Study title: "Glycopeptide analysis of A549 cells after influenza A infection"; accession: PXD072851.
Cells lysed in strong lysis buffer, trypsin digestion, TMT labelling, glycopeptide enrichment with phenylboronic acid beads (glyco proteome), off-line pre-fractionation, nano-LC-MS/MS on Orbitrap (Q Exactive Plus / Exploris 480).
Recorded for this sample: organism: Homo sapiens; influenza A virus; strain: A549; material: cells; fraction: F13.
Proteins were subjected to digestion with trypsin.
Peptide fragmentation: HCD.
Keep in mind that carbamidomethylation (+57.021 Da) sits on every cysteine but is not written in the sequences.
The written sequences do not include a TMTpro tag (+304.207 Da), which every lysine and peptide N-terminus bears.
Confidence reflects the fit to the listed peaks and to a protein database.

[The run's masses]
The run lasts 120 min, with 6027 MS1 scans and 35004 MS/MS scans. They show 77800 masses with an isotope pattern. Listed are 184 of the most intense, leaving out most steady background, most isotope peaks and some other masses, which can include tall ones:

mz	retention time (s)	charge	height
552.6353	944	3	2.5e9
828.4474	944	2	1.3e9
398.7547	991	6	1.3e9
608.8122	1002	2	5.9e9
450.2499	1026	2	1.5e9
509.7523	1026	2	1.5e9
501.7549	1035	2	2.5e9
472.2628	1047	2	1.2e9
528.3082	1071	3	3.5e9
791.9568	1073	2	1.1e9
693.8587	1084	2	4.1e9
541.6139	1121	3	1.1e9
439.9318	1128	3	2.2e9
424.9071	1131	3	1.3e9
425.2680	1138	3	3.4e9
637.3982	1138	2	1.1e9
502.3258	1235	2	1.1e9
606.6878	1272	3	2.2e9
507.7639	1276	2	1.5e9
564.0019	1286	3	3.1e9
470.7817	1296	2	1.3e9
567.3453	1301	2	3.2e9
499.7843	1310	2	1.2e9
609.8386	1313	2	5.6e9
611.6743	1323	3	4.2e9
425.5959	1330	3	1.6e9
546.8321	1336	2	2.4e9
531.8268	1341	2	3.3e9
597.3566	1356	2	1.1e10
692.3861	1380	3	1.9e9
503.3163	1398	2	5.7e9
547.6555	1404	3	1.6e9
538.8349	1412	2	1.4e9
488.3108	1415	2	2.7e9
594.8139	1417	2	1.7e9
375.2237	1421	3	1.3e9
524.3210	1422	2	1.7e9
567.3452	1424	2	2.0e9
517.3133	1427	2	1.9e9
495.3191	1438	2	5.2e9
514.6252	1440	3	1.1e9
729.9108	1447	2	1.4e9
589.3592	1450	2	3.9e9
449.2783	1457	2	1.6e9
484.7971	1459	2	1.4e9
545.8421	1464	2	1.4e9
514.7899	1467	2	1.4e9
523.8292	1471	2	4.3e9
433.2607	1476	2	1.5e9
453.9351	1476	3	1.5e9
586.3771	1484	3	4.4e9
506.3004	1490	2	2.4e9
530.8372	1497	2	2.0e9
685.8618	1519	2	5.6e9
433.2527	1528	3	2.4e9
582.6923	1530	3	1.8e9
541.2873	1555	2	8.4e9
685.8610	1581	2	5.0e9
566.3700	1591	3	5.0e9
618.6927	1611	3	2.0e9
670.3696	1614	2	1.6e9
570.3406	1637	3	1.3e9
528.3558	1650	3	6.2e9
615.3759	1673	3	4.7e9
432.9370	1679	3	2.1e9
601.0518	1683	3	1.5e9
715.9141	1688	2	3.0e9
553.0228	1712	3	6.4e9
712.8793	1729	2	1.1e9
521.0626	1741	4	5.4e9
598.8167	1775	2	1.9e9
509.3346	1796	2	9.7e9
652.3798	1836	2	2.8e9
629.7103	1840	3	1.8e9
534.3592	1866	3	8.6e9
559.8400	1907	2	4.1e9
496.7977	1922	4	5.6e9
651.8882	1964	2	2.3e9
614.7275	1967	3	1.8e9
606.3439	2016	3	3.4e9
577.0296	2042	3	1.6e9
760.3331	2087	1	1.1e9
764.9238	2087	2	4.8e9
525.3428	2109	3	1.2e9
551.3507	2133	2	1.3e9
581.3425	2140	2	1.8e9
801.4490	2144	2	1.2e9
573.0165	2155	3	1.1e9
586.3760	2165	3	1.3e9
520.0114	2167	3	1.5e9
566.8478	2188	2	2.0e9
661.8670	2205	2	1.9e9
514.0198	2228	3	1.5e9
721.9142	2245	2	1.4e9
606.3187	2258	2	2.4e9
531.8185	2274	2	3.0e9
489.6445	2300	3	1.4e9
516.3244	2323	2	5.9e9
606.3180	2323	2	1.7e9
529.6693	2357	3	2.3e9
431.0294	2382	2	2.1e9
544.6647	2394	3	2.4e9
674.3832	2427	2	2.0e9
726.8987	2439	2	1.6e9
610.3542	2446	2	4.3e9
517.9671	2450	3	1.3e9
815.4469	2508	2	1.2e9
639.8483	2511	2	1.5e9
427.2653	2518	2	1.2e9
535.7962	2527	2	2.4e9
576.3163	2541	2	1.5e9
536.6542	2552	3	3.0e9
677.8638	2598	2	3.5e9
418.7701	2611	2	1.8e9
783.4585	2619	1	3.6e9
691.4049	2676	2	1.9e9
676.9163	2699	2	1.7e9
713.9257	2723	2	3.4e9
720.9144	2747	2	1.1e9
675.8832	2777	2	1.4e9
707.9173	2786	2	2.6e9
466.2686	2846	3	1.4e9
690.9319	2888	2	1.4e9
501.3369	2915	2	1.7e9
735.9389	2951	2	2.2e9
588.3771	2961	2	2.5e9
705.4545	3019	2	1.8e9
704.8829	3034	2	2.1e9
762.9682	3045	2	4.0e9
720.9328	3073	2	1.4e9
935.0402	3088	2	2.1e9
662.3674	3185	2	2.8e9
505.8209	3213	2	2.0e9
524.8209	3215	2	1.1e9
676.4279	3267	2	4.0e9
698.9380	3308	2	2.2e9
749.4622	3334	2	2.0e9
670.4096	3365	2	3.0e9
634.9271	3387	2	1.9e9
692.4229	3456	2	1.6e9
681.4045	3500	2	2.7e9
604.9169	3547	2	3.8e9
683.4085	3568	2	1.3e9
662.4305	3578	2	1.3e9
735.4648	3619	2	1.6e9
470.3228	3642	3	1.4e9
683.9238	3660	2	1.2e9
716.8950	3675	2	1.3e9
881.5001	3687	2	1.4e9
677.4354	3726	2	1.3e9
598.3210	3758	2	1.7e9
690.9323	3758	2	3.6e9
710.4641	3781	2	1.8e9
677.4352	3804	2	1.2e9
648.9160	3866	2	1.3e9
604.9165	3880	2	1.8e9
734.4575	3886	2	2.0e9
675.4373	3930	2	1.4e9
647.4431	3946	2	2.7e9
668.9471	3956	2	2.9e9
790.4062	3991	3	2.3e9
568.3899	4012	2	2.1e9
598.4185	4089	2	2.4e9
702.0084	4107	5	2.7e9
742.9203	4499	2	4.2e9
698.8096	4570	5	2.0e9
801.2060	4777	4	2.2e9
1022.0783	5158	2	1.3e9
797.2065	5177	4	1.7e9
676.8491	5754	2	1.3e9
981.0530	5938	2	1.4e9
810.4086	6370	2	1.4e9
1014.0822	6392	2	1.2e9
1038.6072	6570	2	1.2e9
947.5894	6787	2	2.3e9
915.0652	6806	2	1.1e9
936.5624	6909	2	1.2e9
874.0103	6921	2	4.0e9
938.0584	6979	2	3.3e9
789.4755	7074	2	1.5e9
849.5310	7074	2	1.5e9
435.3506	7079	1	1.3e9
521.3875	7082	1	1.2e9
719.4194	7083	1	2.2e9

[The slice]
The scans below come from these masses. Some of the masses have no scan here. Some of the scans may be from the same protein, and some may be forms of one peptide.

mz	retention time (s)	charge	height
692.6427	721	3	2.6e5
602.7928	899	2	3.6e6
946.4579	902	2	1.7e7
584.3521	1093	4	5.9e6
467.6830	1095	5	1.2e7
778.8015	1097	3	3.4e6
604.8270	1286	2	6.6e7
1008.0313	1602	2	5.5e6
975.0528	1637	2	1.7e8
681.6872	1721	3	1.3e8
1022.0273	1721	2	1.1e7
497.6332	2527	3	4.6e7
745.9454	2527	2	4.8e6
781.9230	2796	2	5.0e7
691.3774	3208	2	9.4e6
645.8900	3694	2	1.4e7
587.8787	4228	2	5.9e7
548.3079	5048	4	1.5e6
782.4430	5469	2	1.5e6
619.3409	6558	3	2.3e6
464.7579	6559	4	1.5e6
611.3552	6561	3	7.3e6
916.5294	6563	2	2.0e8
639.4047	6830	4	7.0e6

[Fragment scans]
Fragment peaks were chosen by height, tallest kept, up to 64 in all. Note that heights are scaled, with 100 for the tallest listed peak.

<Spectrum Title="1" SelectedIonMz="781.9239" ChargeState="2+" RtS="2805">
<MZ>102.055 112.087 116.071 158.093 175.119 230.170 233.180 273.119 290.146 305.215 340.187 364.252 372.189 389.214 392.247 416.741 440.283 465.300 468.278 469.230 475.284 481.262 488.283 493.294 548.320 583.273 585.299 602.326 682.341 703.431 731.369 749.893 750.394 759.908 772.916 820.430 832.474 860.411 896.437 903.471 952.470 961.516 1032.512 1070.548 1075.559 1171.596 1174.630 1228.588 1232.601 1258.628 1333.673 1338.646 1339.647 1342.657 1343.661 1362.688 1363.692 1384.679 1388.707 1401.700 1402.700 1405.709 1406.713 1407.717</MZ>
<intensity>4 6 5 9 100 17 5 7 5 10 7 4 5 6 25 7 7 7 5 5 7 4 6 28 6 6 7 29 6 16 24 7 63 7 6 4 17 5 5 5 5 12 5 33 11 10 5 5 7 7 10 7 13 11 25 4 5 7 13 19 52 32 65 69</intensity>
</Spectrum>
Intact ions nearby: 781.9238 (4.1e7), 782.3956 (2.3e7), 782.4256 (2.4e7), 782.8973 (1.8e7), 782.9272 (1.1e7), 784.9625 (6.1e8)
Ions assigned: y1 +R (175.119) | y2 +D (290.146) | y3 +V (389.214) | y4 +V (488.283) | y5 +N (602.326) | y6 +E (731.369) | y7 +E (860.411) | y9 +PL (1070.548) | y10 +T (1171.596) | b1 +S (392.247) | b2 +T (493.294) | b4 +PL (703.431) | b5 +E (832.474) | b6 +E (961.516) | b7 +N (1075.559) | b8 +V (1174.630) | y1-NH3 (158.093) | y2-NH3 (273.119) | y3-NH3 (372.189) | y5-NH3 (585.299) | b2-H2O (475.284) | a1 (364.252) | a2 (465.300) | prec-H2O++ (772.916) | int(PLE) (340.187) | int(PLEE) (469.230) | int(PLEEN) (583.273) | int(PLEENV) (682.341) | imm(E) (102.055) | imm(R-NH3) (112.087) | intact tag (305.215)
Proposed sequence: STPLEENVVDR - 99%
Source protein: Mitotic interactor and substrate of PLK1 (MISP, Q8IVT2)

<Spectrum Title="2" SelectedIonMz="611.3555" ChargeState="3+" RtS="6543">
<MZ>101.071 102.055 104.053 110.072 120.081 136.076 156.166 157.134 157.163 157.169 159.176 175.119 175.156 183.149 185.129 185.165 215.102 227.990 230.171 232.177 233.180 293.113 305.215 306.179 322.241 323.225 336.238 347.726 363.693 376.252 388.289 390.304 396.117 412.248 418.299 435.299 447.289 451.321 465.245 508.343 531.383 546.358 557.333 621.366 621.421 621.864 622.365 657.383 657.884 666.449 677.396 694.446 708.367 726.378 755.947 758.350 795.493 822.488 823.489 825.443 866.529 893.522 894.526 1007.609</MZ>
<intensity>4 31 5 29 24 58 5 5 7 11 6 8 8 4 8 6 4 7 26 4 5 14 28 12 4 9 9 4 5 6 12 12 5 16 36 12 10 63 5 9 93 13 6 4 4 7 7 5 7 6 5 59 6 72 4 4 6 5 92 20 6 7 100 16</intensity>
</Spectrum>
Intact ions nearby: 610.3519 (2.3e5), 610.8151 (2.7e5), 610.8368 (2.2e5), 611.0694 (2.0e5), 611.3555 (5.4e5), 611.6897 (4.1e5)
Ions assigned: y1 +K (451.321) | y2++ +C (306.179) | y3 +D (726.378) | y3++ (363.693) | y4 +V (825.443) | b1 +L (418.299) | b2 +L (531.383) | b3 +Y (694.446) | b4 +E (823.489) | b5 +A (894.526) | b6 +L (1007.609) | y3-H2O (708.367) | a1 (390.304) | a3 (666.449) | a4 (795.493) | a5 (866.529) | int(AL-CO) (157.134) | int(AL) (185.129) | int(VD) (215.102) | int(YE) (293.113) | imm(E) (102.055) | imm(Y) (136.076) | intact tag (305.215)
Proposed sequence: LLYEALVDCK - 99%
Source protein: Eukaryotic translation initiation factor 3 subunit M (EIF3M, Q7L2H7)

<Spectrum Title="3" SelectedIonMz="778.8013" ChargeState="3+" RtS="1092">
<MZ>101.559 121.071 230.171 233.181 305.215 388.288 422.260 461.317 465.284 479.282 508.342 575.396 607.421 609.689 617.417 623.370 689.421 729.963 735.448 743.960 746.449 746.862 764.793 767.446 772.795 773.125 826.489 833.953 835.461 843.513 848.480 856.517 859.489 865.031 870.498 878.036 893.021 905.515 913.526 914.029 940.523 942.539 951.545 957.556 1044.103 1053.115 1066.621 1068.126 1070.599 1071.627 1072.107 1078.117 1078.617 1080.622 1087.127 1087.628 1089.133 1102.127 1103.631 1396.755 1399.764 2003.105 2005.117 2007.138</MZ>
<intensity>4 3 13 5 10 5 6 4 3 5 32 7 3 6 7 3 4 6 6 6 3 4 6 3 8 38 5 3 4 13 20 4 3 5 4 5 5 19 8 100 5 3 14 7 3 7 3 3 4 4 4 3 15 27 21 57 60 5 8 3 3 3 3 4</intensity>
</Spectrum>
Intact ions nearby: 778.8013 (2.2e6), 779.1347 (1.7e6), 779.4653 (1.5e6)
Ions assigned: y2 +GK (508.342) | y3 +D (623.370) | y5 +PQ (848.480) | y7++ +PK (689.421) | y8++ +N (746.449) | y10++ +PE (859.489) | b1 +R (461.317) | b2 +R (617.417) | b4 +PE (843.513) | b4++ (422.260) | b5 +N (957.556) | b5++ (479.282) | b7++ +PK (743.960) | b9++ +PQ (856.517) | b10++ +D (914.029) | b11++ +G (942.539) | b4-NH3 (826.489) | b5-NH3 (940.523) | b7-NH3++ (735.448) | b10-NH3++ (905.515) | prec-H2O+++ (772.795) | prec-NH3+++ (773.125) | int(PENPK) (870.498) | intact tag (305.215)
Proposed sequence: RRPENPKPQDGK - 99%
Source protein: Y-box-binding protein 1 (YBX1, P67809)

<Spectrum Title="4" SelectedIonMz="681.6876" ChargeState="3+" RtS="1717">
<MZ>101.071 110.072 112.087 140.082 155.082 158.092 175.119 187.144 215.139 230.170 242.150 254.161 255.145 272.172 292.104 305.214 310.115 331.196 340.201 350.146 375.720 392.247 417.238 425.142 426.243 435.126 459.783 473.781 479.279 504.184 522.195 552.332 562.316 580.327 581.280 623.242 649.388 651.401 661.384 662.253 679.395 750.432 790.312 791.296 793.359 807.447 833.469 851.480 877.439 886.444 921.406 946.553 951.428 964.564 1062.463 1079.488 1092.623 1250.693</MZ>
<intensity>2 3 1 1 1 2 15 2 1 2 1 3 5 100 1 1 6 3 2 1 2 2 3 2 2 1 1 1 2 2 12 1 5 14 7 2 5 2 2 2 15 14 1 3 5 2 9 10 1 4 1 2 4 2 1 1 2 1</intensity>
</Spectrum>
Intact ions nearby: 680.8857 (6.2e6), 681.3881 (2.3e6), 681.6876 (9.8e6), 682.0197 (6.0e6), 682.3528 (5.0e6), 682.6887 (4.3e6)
Ions assigned: y1 +R (175.119) | y2 +P (272.172) | y5 +HGD (581.280) | y7 +PD (793.359) | y9 +GT (951.428) | y10 +Q (1079.488) | b1 +S (392.247) | b2 +S (479.279) | b3 +T (580.327) | b4 +V (679.395) | b5 +A (750.432) | b6 +T (851.480) | b7 +L (964.564) | b8 +Q (1092.623) | b10 +GT (1250.693) | b15++ (886.444) | y1-NH3 (158.092) | y2-H2O (254.161) | y2-NH3 (255.145) | y10-NH3 (1062.463) | b3-H2O (562.316) | b4-H2O (661.384) | b6-H2O (833.469) | b7-H2O (946.553) | b15-H2O++ (877.439) | a3 (552.332) | a4 (651.401) | int(TL-CO) (187.144) | int(TL) (215.139) | int(LQ) (242.150) | int(DHG) (310.115) | int(PDH) (350.146) | int(DHGD) (425.142) | int(PDHGD) (522.195) | imm(Q) (101.071) | imm(H) (110.072) | imm(R-NH3) (112.087) | intact tag (305.214)
Proposed sequence: SSTVATLQGTPDHGDPR - 99%
Source protein: Mitotic interactor and substrate of PLK1 (MISP, Q8IVT2)

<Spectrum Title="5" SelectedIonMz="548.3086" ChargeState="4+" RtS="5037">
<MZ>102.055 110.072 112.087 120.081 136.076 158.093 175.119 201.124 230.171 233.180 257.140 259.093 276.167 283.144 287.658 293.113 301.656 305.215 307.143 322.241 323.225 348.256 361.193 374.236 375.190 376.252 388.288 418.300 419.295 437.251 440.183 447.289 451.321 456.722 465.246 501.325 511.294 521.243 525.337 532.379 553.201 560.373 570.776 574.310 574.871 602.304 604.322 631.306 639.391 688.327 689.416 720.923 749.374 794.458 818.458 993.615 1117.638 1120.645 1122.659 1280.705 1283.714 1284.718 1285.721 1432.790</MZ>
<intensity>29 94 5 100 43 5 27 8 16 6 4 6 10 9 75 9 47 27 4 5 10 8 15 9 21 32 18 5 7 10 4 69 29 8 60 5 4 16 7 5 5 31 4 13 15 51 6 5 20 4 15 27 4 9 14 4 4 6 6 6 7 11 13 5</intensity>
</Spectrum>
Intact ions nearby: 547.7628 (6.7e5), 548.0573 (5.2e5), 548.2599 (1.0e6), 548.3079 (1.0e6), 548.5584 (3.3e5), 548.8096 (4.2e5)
Ions assigned: y1 +R (175.119) | y6++ (525.337) | y7++ +V (574.871) | y8++ +E (639.391) | y9++ +Y (720.923) | y10++ +F (794.458) | b1 +C (465.246) | b2 +H (602.304) | b2++ (301.656) | b3 +F (749.374) | b3++ (375.190) | b4++ +Y (456.722) | b5++ +E (521.243) | b6++ +V (570.776) | y1-NH3 (158.093) | a1 (437.251) | a2 (574.310) | int(LS) (201.124) | int(YE) (293.113) | int(FYE) (440.183) | imm(E) (102.055) | imm(H) (110.072) | imm(R-NH3) (112.087) | imm(F) (120.081) | imm(Y) (136.076) | intact tag (305.215)
Proposed sequence: CHFYEVLSEIKR as its M+1 isotope - 99%
Source protein: Protein virilizer homolog (VIRMA, Q69YN4)

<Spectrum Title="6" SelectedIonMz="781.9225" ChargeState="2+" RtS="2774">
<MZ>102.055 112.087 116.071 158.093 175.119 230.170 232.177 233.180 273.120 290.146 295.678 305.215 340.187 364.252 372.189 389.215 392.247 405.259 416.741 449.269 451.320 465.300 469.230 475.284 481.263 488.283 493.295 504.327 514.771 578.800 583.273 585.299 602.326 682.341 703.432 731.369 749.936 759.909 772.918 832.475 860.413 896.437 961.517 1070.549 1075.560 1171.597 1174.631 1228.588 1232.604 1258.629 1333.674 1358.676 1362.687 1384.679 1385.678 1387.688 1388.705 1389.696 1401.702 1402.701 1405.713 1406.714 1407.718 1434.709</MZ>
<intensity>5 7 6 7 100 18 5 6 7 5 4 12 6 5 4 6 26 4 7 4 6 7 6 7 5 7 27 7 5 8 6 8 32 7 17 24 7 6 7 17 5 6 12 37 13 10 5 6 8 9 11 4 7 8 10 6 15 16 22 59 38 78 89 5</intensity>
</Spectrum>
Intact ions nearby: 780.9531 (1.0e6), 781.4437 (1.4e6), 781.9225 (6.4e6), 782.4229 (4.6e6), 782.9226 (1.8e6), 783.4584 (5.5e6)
Same precursor as scan 1. Recurring here: scan 1's y2, y3, y4, y5, y6, y7, y9 and y10.
Ions assigned: y1 +R (175.119) | y2 +D (290.146) | y3 +V (389.215) | y4 +V (488.283) | y5 +N (602.326) | y6 +E (731.369) | y7 +E (860.413) | y9 +PL (1070.549) | y10 +T (1171.597) | b1 +S (392.247) | b2 +T (493.295) | b4 +PL (703.432) | b5 +E (832.475) | b6 +E (961.517) | b7 +N (1075.560) | b8 +V (1174.631) | y1-NH3 (158.093) | y2-NH3 (273.120) | y3-NH3 (372.189) | y5-NH3 (585.299) | b2-H2O (475.284) | a1 (364.252) | a2 (465.300) | prec-H2O++ (772.918) | int(PLE) (340.187) | int(PLEE) (469.230) | int(PLEEN) (583.273) | int(PLEENV) (682.341) | imm(E) (102.055) | imm(R-NH3) (112.087) | intact tag (305.215)
Proposed sequence: STPLEENVVDR - 99%
Source protein: Mitotic interactor and substrate of PLK1 (MISP, Q8IVT2)

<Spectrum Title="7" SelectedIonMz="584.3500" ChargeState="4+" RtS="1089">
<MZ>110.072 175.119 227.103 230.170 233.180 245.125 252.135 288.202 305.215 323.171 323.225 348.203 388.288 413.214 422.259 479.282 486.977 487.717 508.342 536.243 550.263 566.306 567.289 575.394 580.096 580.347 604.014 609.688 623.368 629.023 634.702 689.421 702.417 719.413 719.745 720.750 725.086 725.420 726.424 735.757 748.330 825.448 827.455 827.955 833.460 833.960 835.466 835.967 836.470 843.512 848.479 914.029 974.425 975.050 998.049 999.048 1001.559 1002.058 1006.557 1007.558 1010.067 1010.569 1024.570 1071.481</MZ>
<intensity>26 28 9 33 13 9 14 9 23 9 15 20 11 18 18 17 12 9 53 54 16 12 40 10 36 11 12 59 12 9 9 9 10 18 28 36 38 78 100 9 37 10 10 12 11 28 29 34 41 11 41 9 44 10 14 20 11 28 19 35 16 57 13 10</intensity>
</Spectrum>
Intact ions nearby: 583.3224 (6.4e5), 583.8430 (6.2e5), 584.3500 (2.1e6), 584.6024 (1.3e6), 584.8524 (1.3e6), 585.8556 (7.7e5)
Same neutral mass as scan 3, in a different charge state and at about the same time. Recurring here: that scan's b4, b4++, b5++, b10++, y2, y3, y5 and y7++.
Ions assigned: y2 +GK (508.342) | y3 +D (623.368) | y5 +PQ (848.479) | y7++ +PK (689.421) | b4 (843.512) | b4++ (422.259) | b5++ +N (479.282) | b10++ (914.029) | b10+++ (609.688) | prec-NH3++++ (580.096) | intact tag (305.215) | prec-NH3++++ iso1 (580.347)
Proposed sequence: RRPENPKPQDGK - 90%
Source protein: Y-box-binding protein 1 (YBX1, P67809)

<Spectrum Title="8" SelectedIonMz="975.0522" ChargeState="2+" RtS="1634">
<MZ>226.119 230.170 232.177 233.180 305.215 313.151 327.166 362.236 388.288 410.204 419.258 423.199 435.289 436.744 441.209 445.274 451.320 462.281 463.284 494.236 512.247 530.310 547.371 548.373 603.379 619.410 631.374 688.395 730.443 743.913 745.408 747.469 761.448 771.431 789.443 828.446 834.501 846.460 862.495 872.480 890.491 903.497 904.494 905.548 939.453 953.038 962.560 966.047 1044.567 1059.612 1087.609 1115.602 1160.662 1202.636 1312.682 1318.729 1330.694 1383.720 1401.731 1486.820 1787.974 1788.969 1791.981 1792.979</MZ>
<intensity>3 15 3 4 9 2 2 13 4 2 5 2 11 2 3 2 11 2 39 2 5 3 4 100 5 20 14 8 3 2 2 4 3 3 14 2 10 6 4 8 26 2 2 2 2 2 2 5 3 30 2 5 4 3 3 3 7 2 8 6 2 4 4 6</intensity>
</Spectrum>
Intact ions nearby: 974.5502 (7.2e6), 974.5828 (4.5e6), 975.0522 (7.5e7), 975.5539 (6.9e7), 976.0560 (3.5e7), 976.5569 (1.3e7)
Ions assigned: y1 +K (451.320) | y2 +P (548.373) | y3 +A (619.410) | y4 +Q (747.469) | y5 +S (834.501) | y7 +GA (962.560) | y8 +P (1059.612) | y8++ (530.310) | y9 +T (1160.662) | y11 +GT (1318.729) | y13 +PA (1486.820) | y13++ (743.913) | b1 +G (362.236) | b2 +T (463.284) | b4 +PA (631.374) | b5 +G (688.395) | b6 +T (789.443) | b7 +T (890.491) | b9 +PG (1044.567) | b10 +A (1115.602) | b11 +S (1202.636) | b12 +Q (1330.694) | b13 +A (1401.731) | y4-NH3 (730.443) | b2-H2O (445.274) | b6-H2O (771.431) | b7-H2O (872.480) | b12-H2O (1312.682) | b13-H2O (1383.720) | a2 (435.289) | a4 (603.379) | a6 (761.448) | a7 (862.495) | a10 (1087.609) | prec-H2O++ (966.047) | int(PAG) (226.119) | int(PGAS) (313.151) | int(TPAG) (327.166) | int(PGASQ) (441.209) | int(PGASQA) (512.247) | intact tag (305.215)
Proposed sequence: GTPAGTTPGASQAPK - 99%
Source protein: Mitotic interactor and substrate of PLK1 (MISP, Q8IVT2)

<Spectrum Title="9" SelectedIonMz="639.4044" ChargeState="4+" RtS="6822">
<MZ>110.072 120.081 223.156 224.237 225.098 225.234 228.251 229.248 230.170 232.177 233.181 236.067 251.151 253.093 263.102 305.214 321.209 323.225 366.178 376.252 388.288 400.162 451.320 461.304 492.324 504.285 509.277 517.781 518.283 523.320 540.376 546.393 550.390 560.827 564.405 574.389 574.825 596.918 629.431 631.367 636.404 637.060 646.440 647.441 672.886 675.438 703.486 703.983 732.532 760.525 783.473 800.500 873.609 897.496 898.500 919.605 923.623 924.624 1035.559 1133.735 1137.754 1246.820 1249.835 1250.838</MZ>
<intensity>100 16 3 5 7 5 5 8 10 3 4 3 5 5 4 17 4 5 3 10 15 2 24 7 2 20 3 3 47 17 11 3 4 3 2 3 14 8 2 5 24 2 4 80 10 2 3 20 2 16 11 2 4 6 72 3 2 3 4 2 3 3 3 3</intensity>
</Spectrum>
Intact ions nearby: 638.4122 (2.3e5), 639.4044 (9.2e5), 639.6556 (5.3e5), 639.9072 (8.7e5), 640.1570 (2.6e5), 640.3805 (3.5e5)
Ions assigned: y1 +K (451.320) | y2 +V (550.390) | y3 +P (647.441) | y4++ +K (540.376) | y5++ +L (596.918) | y7++ +LT (703.983) | y8++ +L (760.525) | b1 +A (376.252) | b2 +F (523.320) | b3 +L (636.404) | b4 +F (783.473) | b5 +D (898.500) | b6 +H (1035.559) | b6++ (518.283) | b7++ +L (574.825) | b8++ +L (631.367) | y3-H2O (629.431) | b6-H2O++ (509.277) | b9-H2O++ (672.886) | int(HL-CO) (223.156) | int(DH-CO) (225.098) | int(HL) (251.151) | int(DH) (253.093) | int(FD) (263.102) | int(DHL) (366.178) | int(FDH) (400.162) | int(LK) (546.393) | imm(H) (110.072) | imm(F) (120.081) | intact tag (305.214)
Proposed sequence: AFLFDHLLTLKPVK - 99%
Source protein: Eukaryotic translation initiation factor 3 subunit M (EIF3M, Q7L2H7)

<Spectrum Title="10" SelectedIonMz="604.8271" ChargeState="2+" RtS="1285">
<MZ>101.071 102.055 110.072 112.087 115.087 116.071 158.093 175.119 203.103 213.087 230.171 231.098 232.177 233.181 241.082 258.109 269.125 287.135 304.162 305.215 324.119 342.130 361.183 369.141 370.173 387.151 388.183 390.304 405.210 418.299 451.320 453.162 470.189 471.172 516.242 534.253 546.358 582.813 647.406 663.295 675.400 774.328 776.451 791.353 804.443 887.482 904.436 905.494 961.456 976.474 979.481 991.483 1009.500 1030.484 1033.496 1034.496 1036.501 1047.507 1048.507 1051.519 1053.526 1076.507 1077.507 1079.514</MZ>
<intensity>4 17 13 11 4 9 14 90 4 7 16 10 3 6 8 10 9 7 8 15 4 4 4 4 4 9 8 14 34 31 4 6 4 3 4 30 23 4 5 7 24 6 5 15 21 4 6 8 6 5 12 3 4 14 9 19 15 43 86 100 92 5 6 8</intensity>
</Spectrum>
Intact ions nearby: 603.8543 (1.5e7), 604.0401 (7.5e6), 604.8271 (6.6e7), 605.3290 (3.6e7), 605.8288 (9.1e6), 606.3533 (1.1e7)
Ions assigned: y1 +R (175.119) | y2 +E (304.162) | y3 +T (405.210) | y4 +E (534.253) | y5 +E (663.295) | y6 +Q (791.353) | b1 +I (418.299) | b2 +Q (546.358) | b3 +E (675.400) | b4 +E (804.443) | b5 +T (905.494) | y1-NH3 (158.093) | y2-NH3 (287.135) | y3-NH3 (388.183) | y4-H2O (516.242) | y6-NH3 (774.328) | b5-H2O (887.482) | a1 (390.304) | a3 (647.406) | a4 (776.451) | int(QEE-H2O) (369.141) | int(QEE) (387.151) | imm(Q) (101.071) | imm(E) (102.055) | imm(R-NH3) (112.087) | intact tag (305.215)
Proposed sequence: IQEETER - 99%
Source protein: V-type proton ATPase 116 kDa subunit a 3 (TCIRG1, Q13488)

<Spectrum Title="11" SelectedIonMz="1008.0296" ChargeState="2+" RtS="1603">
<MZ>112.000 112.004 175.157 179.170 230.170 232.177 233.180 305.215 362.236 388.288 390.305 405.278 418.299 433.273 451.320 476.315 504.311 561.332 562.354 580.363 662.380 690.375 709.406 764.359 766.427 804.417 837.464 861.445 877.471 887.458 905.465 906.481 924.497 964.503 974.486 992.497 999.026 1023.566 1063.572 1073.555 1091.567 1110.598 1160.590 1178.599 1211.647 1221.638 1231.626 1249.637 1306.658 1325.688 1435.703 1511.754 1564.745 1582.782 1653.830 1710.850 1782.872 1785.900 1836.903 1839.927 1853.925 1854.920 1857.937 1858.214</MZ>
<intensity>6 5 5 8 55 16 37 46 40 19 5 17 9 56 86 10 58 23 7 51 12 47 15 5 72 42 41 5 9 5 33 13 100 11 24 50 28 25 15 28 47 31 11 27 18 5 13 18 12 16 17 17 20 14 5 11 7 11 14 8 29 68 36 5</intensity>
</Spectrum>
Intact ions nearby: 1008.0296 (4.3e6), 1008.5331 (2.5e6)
Ions assigned: y1 +K (451.320) | y2 +E (580.363) | y3 +E (709.406) | y4 +G (766.427) | y5 +A (837.464) | y6 +S (924.497) | y7 +V (1023.566) | y8 +S (1110.598) | y9 +T (1211.647) | y10 +N (1325.688) | y12 +GE (1511.754) | y13 +A (1582.782) | y14 +A (1653.830) | b1 +G (362.236) | b2 +A (433.273) | b3 +A (504.311) | b4 +G (561.332) | b5 +E (690.375) | b6 +N (804.417) | b7 +T (905.465) | b8 +S (992.497) | b9 +V (1091.567) | b10 +S (1178.599) | b11 +A (1249.637) | b12 +G (1306.658) | b13 +E (1435.703) | b14 +E (1564.745) | y2-H2O (562.354) | y6-H2O (906.481) | b7-H2O (887.458) | b8-H2O (974.486) | b9-H2O (1073.555) | b10-H2O (1160.590) | b11-H2O (1231.626) | a2 (405.278) | a3 (476.315) | a5 (662.380) | a7 (877.471) | a8 (964.503) | a9 (1063.572) | a11 (1221.638) | prec-H2O++ (999.026) | intact tag (305.215)
Proposed sequence: GAAGENTSVSAGEEK - 99%
Source protein: Testis-specific Y-encoded-like protein 5 (TSPYL5, Q86VY4)

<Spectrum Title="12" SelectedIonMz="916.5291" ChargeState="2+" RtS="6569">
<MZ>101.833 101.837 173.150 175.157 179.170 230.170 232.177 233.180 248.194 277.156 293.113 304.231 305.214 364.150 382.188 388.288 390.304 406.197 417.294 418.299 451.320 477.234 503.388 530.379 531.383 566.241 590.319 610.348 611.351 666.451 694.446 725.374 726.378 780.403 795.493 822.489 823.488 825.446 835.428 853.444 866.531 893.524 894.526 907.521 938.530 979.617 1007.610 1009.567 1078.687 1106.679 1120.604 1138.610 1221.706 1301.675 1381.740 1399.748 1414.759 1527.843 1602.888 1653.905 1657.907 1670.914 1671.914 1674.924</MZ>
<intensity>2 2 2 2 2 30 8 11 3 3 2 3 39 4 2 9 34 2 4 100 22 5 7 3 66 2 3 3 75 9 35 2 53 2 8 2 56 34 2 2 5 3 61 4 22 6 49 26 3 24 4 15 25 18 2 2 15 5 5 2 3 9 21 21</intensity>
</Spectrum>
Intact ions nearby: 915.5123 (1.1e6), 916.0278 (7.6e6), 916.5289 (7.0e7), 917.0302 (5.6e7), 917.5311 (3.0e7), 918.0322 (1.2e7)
The same neutral mass as scan 2, in a different charge state and at about the same time. Recurring here: that scan's b2, b3, b4, b5, b6, y1, y3 and y4.
Ions assigned: y1 +K (451.320) | y2 +C (611.351) | y3 +D (726.378) | y4 +V (825.446) | y5 +L (938.530) | y6 +A (1009.567) | y7 +E (1138.610) | y8 +Y (1301.675) | y9 +L (1414.759) | b1 +L (418.299) | b2 +L (531.383) | b3 +Y (694.446) | b4 +E (823.488) | b5 +A (894.526) | b6 +L (1007.610) | b7 +V (1106.679) | b8 +D (1221.706) | b9 +C (1381.740) | y7-H2O (1120.604) | a1 (390.304) | a2 (503.388) | a3 (666.451) | a4 (795.493) | a5 (866.531) | a6 (979.617) | a7 (1078.687) | prec-H2O++ (907.521) | int(LY) (277.156) | int(YE) (293.113) | int(YEA) (364.150) | int(LYE) (406.197) | int(LYEA) (477.234) | intact tag (305.214)
Proposed sequence: LLYEALVDCK - 99%
Source protein: Eukaryotic translation initiation factor 3 subunit M (EIF3M, Q7L2H7)

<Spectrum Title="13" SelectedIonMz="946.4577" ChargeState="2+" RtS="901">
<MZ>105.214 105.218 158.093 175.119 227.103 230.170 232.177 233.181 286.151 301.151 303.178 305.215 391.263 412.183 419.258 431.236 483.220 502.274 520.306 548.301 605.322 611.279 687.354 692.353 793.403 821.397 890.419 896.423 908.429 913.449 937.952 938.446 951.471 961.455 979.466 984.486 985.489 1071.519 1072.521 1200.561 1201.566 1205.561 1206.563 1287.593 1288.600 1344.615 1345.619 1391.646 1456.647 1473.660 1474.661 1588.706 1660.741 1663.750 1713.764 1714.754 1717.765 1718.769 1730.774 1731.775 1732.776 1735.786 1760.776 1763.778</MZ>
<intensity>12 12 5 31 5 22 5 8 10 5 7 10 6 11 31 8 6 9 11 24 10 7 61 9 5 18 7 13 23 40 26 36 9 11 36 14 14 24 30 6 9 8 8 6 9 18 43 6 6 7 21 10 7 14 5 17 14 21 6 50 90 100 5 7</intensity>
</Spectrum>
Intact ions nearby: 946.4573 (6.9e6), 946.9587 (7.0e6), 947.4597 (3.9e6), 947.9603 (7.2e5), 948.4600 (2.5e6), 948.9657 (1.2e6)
Ions assigned: y1 +R (175.119) | y2 +Q (303.178) | y3 +Q (431.236) | y4 +A (502.274) | y6 +GQ (687.354) | y8 +PE (913.449) | y9 +A (984.486) | y10 +S (1071.519) | y11 +E (1200.561) | y12 +S (1287.593) | y13 +G (1344.615) | y14 +E (1473.660) | b1 +N (419.258) | b2 +E (548.301) | b3 +G (605.322) | b4 +S (692.353) | b5 +E (821.397) | b6 +S (908.429) | b7 +A (979.466) | b9 +PE (1205.561) | y1-NH3 (158.093) | y2-NH3 (286.151) | y8-NH3 (896.423) | b6-H2O (890.419) | b7-H2O (961.455) | a1 (391.263) | a2 (520.306) | a5 (793.403) | a7 (951.471) | prec-NH3++ (937.952) | int(PE) (227.103) | int(PEGQ) (412.183) | int(PEGQA) (483.220) | int(PEGQAQ) (611.279) | intact tag (305.215) | prec-NH3++ iso1 (938.446) | y9 iso1 (985.489) | y10 iso1 (1072.521) | b9 iso1 (1206.563) | y12 iso1 (1288.600)
Proposed sequence: NEGSESAPEGQAQQR - 99%
Source protein: Y-box-binding protein 1 (YBX1, P67809)

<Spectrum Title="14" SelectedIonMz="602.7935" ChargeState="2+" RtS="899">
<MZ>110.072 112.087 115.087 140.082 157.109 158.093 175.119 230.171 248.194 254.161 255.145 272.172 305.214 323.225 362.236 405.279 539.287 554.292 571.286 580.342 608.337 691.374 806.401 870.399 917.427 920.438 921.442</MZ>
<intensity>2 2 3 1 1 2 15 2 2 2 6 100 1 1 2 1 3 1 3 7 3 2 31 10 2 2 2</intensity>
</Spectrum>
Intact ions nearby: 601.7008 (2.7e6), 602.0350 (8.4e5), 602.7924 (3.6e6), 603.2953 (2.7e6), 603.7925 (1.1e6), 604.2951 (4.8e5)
Ions assigned: no assignments
Proposed sequence: not identified

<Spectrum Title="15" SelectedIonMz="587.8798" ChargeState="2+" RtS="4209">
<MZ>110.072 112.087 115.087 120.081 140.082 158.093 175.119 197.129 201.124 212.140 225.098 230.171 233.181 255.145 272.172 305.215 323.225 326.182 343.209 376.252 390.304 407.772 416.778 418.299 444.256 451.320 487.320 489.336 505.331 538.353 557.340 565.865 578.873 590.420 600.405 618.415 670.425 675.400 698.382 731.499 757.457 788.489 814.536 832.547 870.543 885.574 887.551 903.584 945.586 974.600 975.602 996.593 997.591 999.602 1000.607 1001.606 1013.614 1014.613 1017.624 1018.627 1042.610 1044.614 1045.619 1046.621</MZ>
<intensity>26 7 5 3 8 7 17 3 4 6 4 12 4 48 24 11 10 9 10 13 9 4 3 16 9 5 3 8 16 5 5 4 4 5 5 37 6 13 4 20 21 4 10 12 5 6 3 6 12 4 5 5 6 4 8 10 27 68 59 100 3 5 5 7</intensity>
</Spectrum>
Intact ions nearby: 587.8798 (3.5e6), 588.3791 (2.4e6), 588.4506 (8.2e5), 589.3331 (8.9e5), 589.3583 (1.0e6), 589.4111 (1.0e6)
Ions assigned: y1 +R (175.119) | y2 +P (272.172) | y3 +A (343.209) | y4 +T (444.256) | y5 +I (557.340) | y6 +L (670.425) | y7 +S (757.457) | b1 +L (418.299) | b2 +S (505.331) | b3 +L (618.415) | b4 +I (731.499) | b5 +T (832.547) | b6 +A (903.584) | y1-NH3 (158.093) | y2-NH3 (255.145) | y3-NH3 (326.182) | b2-H2O (487.320) | b3-H2O (600.405) | b5-H2O (814.536) | b6-H2O (885.574) | a1 (390.304) | a3 (590.420) | prec-H2O++ (578.873) | imm(R-NH3) (112.087) | intact tag (305.215)
Proposed sequence: LSLITAPR - 99%
Source protein: Mitotic interactor and substrate of PLK1 (MISP, Q8IVT2)

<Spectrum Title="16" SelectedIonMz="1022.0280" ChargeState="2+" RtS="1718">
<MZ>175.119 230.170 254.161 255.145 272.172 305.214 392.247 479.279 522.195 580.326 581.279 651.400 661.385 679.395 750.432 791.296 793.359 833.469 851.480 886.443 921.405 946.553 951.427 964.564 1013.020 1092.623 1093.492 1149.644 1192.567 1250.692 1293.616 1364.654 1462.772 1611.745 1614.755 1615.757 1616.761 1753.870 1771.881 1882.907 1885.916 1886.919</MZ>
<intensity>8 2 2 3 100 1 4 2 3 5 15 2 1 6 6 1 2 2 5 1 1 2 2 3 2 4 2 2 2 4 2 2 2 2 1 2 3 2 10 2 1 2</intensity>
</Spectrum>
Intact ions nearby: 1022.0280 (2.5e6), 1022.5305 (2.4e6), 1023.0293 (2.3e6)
The same neutral mass as scan 4, in a different charge state and at about the same time. Recurring here: scan 4's b8, b10, b15++, y1, y2, y5, y7 and y9.
Ions assigned: y1 +R (175.119) | y2 +P (272.172) | y5 +HGD (581.279) | y7 +PD (793.359) | y9 +GT (951.427) | y11 +LQ (1192.567) | y12 +T (1293.616) | y13 +A (1364.654) | b1 +S (392.247) | b2 +S (479.279) | b3 +T (580.326) | b4 +V (679.395) | b5 +A (750.432) | b6 +T (851.480) | b7 +L (964.564) | b8 +Q (1092.623) | b9 +G (1149.644) | b10 +T (1250.692) | b12 +PD (1462.772) | b15 +HGD (1771.881) | b15++ (886.443) | y2-H2O (254.161) | y2-NH3 (255.145) | b4-H2O (661.385) | b6-H2O (833.469) | b7-H2O (946.553) | b15-H2O (1753.870) | a4 (651.400) | prec-H2O++ (1013.020) | int(PDHGD) (522.195) | intact tag (305.214)
Proposed sequence: SSTVATLQGTPDHGDPR - 99%
Source protein: Mitotic interactor and substrate of PLK1 (MISP, Q8IVT2)

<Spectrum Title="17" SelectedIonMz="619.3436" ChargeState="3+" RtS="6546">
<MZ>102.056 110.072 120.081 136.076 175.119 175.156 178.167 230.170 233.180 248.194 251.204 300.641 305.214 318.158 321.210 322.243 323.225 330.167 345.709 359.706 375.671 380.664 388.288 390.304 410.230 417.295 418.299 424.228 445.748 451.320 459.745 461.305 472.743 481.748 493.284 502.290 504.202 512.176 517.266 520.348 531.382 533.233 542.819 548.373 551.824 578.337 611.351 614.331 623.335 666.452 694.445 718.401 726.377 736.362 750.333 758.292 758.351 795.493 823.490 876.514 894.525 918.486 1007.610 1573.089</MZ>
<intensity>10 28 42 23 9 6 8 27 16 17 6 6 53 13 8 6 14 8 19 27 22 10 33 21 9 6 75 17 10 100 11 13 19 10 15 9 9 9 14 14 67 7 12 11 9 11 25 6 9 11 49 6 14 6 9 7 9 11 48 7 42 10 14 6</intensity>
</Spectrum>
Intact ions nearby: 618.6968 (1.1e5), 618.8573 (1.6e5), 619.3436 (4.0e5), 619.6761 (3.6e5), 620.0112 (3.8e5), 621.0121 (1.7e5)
Against scan 2, the neutral mass is about 23.96 Da heavier. Recurring here: scan 2's b1, b2, b3, b4, b5, b6 and y1. Shifted by that mass, divided by the ion's charge: scan 2's y3 to 750.333, y3++ to 375.671.
Ions assigned: y1 +K (451.320) | y2 +C (611.351) | y3 +D(al) (750.333) | y3++ (375.671) | y5++ +LV (481.748) | y6++ +A (517.266) | b1 +L (418.299) | b2 +L (531.382) | b3 +Y (694.445) | b4 +E (823.490) | b5 +A (894.525) | b6 +L (1007.610) | y5-H2O++ (472.743) | b5-H2O (876.514) | a1 (390.304) | a3 (666.452) | a4 (795.493) | int(LVD(al)C) (512.176) | imm(E) (102.056) | imm(Y) (136.076) | intact tag (305.214)
Proposed sequence: LLYEALVDCK with an aluminium ion in place of three protons (+23.958 Da); the site is not settled - 90%
Source protein: Eukaryotic translation initiation factor 3 subunit M (EIF3M, Q7L2H7)

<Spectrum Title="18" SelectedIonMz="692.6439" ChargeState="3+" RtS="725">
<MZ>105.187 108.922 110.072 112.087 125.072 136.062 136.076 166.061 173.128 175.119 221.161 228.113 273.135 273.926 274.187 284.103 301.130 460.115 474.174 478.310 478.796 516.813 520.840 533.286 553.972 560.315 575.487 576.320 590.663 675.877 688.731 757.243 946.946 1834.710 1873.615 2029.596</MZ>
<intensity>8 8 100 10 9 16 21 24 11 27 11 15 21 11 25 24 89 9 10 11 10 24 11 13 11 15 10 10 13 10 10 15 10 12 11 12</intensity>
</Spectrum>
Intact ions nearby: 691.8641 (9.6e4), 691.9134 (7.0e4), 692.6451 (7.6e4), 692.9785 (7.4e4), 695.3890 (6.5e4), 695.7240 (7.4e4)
Ions assigned: no assignments
Proposed sequence: unknown

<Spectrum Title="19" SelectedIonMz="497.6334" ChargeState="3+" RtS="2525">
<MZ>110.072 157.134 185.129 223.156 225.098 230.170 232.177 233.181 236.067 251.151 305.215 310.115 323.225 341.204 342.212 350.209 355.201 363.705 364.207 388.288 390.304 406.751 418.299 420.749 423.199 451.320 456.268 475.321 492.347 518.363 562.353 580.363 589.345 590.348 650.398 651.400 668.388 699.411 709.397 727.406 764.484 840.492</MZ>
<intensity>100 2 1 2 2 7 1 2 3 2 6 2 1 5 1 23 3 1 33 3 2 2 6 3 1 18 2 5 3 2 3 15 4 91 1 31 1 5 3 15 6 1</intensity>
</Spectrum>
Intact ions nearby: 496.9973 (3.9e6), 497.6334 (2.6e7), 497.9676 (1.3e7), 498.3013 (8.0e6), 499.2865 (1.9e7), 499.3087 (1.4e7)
Ions assigned: y1 +K (451.320) | y2 +E (580.363) | y3 +A (651.400) | y4 +L (764.484) | b1 +L (418.299) | b2 +G (475.321) | b3 +D (590.348) | b4 +H (727.406) | b4++ (364.207) | b5 +L (840.492) | b5++ (420.749) | b6++ +A (456.268) | b4-H2O (709.397) | b4-H2O++ (355.201) | a1 (390.304) | a3 (562.353) | a4 (699.411) | int(LA-CO) (157.134) | int(LA) (185.129) | int(HL-CO) (223.156) | int(HL) (251.151) | int(GDH) (310.115) | int(GDHL) (423.199) | imm(H) (110.072) | intact tag (305.215)
Proposed sequence: LGDHLAEK - 99%
Source protein: Protein virilizer homolog (VIRMA, Q69YN4)

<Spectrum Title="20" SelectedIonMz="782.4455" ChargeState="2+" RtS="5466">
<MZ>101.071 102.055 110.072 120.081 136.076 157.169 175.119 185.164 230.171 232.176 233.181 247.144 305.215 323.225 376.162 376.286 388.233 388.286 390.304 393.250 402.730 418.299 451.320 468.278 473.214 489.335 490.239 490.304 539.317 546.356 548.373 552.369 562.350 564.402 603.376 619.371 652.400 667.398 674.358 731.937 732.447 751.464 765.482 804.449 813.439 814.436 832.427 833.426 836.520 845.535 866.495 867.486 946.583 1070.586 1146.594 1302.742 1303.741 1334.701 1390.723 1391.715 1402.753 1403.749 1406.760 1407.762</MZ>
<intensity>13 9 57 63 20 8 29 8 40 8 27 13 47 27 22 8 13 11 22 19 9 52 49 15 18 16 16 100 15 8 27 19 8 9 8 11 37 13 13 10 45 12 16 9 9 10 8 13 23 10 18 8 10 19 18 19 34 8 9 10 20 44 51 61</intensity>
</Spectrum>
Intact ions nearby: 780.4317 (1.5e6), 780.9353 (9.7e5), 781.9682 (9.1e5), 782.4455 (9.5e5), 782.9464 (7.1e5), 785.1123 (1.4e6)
Ions assigned: y1 +R (175.119) | y3 +PW(diox) (490.239) | y6 +LTQ (832.427) | y9 +NSI (1146.594) | b1 +L (418.299) | b3 +NS (619.371) | b4 +I (732.447) | b5 +L (845.535) | b6 +T (946.583) | y2-NH3 (376.162) | y3-NH3 (473.214) | a1 (390.304) | imm(Q) (101.071) | intact tag (305.215)
Proposed sequence: LNSILTQPW(diox)R - 90%
Source protein: Protein virilizer homolog (VIRMA, Q69YN4)

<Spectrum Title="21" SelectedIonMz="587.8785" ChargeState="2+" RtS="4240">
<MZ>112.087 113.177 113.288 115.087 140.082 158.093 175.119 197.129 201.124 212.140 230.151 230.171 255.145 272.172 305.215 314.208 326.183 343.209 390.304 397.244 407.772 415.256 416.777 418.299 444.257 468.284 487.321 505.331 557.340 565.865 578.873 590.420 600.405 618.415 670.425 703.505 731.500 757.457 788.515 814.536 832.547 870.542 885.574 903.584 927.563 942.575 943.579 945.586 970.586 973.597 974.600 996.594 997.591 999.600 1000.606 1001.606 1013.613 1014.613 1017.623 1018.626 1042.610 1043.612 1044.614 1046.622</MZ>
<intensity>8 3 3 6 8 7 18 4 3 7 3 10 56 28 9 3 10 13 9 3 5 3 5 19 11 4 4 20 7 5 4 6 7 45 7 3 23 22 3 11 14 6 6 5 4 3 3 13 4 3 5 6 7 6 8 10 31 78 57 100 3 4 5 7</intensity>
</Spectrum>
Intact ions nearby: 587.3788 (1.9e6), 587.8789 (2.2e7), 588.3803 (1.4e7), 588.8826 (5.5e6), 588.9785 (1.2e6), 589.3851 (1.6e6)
The same precursor as scan 15. Recurring here: scan 15's b6, y1, y2, y3, y4, y5, y6 and y7.
Ions assigned: y1 +R (175.119) | y2 +P (272.172) | y3 +A (343.209) | y4 +T (444.257) | y5 +I (557.340) | y6 +L (670.425) | y7 +S (757.457) | b1 +L (418.299) | b2 +S (505.331) | b3 +L (618.415) | b4 +I (731.500) | b5 +T (832.547) | b6 +A (903.584) | y1-NH3 (158.093) | y2-NH3 (255.145) | y3-NH3 (326.183) | b2-H2O (487.321) | b3-H2O (600.405) | b5-H2O (814.536) | b6-H2O (885.574) | a1 (390.304) | a3 (590.420) | a4 (703.505) | prec-H2O++ (578.873) | int(SL) (201.124) | int(SLI) (314.208) | int(SLIT) (415.256) | imm(R-NH3) (112.087) | intact tag (305.215)
Proposed sequence: LSLITAPR - 99%
Source protein: Mitotic interactor and substrate of PLK1 (MISP, Q8IVT2)

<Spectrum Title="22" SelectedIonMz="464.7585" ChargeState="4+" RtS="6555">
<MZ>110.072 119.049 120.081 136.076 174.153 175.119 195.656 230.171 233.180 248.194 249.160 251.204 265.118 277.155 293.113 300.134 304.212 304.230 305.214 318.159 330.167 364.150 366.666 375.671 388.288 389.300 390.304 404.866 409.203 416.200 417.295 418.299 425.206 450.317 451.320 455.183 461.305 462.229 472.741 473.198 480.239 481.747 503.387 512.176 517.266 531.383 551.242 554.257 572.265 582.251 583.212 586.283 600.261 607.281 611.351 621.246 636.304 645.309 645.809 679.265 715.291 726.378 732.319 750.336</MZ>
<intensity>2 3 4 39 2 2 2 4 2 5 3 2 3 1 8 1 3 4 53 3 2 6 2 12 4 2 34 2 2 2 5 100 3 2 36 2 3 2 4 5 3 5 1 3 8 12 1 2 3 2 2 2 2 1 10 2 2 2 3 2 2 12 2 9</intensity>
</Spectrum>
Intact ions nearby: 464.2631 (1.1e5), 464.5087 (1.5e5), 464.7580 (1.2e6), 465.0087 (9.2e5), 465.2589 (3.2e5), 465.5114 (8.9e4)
The same neutral mass as scan 17, in a different charge state and at about the same time. The peaks in common include that scan's b1, b2, y1, y2, y3, y3++, y5++ and y6++.
Ions assigned: y1 +K (451.320) | y2 +C (611.351) | y3 +D(al) (750.336) | y3++ (375.671) | y4++ +V (425.206) | y5++ +L (481.747) | y6++ +A (517.266) | b1 +L (418.299) | b2 +L (531.383) | y3-H2O (732.319) | y3-H2O++ (366.666) | y4-H2O++ (416.200) | y5-H2O++ (472.741) | a1 (390.304) | a2 (503.387) | int(LY-CO) (249.160) | int(YE-CO) (265.118) | int(LY) (277.155) | int(YE) (293.113) | int(YEA) (364.150) | int(LVD(al)C) (512.176) | imm(Y) (136.076) | intact tag (305.214)
Proposed sequence: LLYEALVDCK + an aluminium ion in place of three protons (+23.958 Da) (site open) - 90%
Source protein: Eukaryotic translation initiation factor 3 subunit M (EIF3M, Q7L2H7)

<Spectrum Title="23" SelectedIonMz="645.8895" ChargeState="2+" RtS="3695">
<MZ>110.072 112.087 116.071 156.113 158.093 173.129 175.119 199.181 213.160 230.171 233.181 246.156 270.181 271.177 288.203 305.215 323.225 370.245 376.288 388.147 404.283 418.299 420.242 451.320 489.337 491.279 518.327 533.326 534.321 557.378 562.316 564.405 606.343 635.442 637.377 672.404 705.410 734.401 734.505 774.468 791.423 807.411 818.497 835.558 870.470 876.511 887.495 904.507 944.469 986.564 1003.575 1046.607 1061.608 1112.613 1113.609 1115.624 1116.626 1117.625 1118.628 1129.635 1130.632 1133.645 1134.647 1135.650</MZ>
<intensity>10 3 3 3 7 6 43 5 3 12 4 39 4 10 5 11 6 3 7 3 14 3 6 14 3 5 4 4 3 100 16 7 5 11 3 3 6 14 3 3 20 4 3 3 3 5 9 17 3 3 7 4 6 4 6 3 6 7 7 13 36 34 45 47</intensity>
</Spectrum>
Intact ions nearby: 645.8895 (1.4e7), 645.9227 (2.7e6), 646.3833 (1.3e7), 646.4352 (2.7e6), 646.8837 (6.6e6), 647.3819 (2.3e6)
Ions assigned: y1 +R (175.119) | y2 +L (288.203) | y5 +GLV (557.378) | y6 +D (672.404) | y8 +NT (887.495) | b1 +V (404.283) | b2 +N (518.327) | b4 +TD (734.401) | b5 +G (791.423) | b6 +L (904.507) | b7 +V (1003.575) | y1-NH3 (158.093) | y2-NH3 (271.177) | y3-NH3 (370.245) | y8-NH3 (870.470) | a1 (376.288) | a6 (876.511) | prec-NH3++ (637.377) | int(GLV) (270.181) | int(NTDG) (388.147) | imm(R-NH3) (112.087) | intact tag (305.215)
Proposed sequence: VNTDGLVLR - 99%
Source protein: Protein virilizer homolog (VIRMA, Q69YN4)

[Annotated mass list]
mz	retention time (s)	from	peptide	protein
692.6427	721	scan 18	unknown	-
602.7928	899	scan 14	unknown	-
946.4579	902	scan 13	NEGSESAPEGQAQQR	YBX1
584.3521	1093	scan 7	RRPENPKPQDGK	YBX1
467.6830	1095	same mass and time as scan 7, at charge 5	RRPENPKPQDGK	YBX1
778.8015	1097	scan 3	RRPENPKPQDGK	YBX1
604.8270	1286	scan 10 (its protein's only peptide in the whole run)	IQEETER	TCIRG1 (rests on one peptide)
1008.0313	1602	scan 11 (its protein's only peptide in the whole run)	GAAGENTSVSAGEEK	TSPYL5 (rests on one peptide)
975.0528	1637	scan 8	GTPAGTTPGASQAPK	MISP
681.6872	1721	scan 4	SSTVATLQGTPDHGDPR	MISP
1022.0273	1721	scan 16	SSTVATLQGTPDHGDPR	MISP
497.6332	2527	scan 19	LGDHLAEK	VIRMA
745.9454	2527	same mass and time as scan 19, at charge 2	LGDHLAEK	VIRMA
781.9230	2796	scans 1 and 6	STPLEENVVDR	MISP
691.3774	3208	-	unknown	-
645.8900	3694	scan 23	VNTDGLVLR	VIRMA
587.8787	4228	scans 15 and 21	LSLITAPR	MISP
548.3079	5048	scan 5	CHFYEVLSEIKR as its M+1 isotope	VIRMA
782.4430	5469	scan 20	LNSILTQPW(diox)R	VIRMA
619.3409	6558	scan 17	LLYEALVDCK plus an aluminium ion in place of three protons (+23.958 Da), site not determined	EIF3M
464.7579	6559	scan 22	LLYEALVDCK + an aluminium ion in place of three protons (+23.958 Da) (site open)	EIF3M
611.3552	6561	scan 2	LLYEALVDCK	EIF3M
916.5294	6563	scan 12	LLYEALVDCK	EIF3M
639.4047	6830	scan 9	AFLFDHLLTLKPVK	EIF3M

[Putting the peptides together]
- Scans 1, 4, 6, 8, 15, 16 and 21: 4 peptides of Mitotic interactor and substrate of PLK1 (MISP, Q8IVT2). These scans cover residues 155-171, 178-188, 218-232 and 334-341 of its 679 residues.
- Scans 2, 9, 12, 17 and 22: 2 peptides of Eukaryotic translation initiation factor 3 subunit M (EIF3M, Q7L2H7). These scans cover residues 167-176 and 217-230 of its 374 residues.
- Scans 3, 7 and 13: 2 peptides of Y-box-binding protein 1 (YBX1, P67809). These scans cover residues 171-185 and 290-301 of its 324 residues.
- Scans 5, 19, 20 and 23: 4 peptides of Protein virilizer homolog (VIRMA, Q69YN4). These scans cover residues 106-114, 557-576 and 979-988 of its 1812 residues.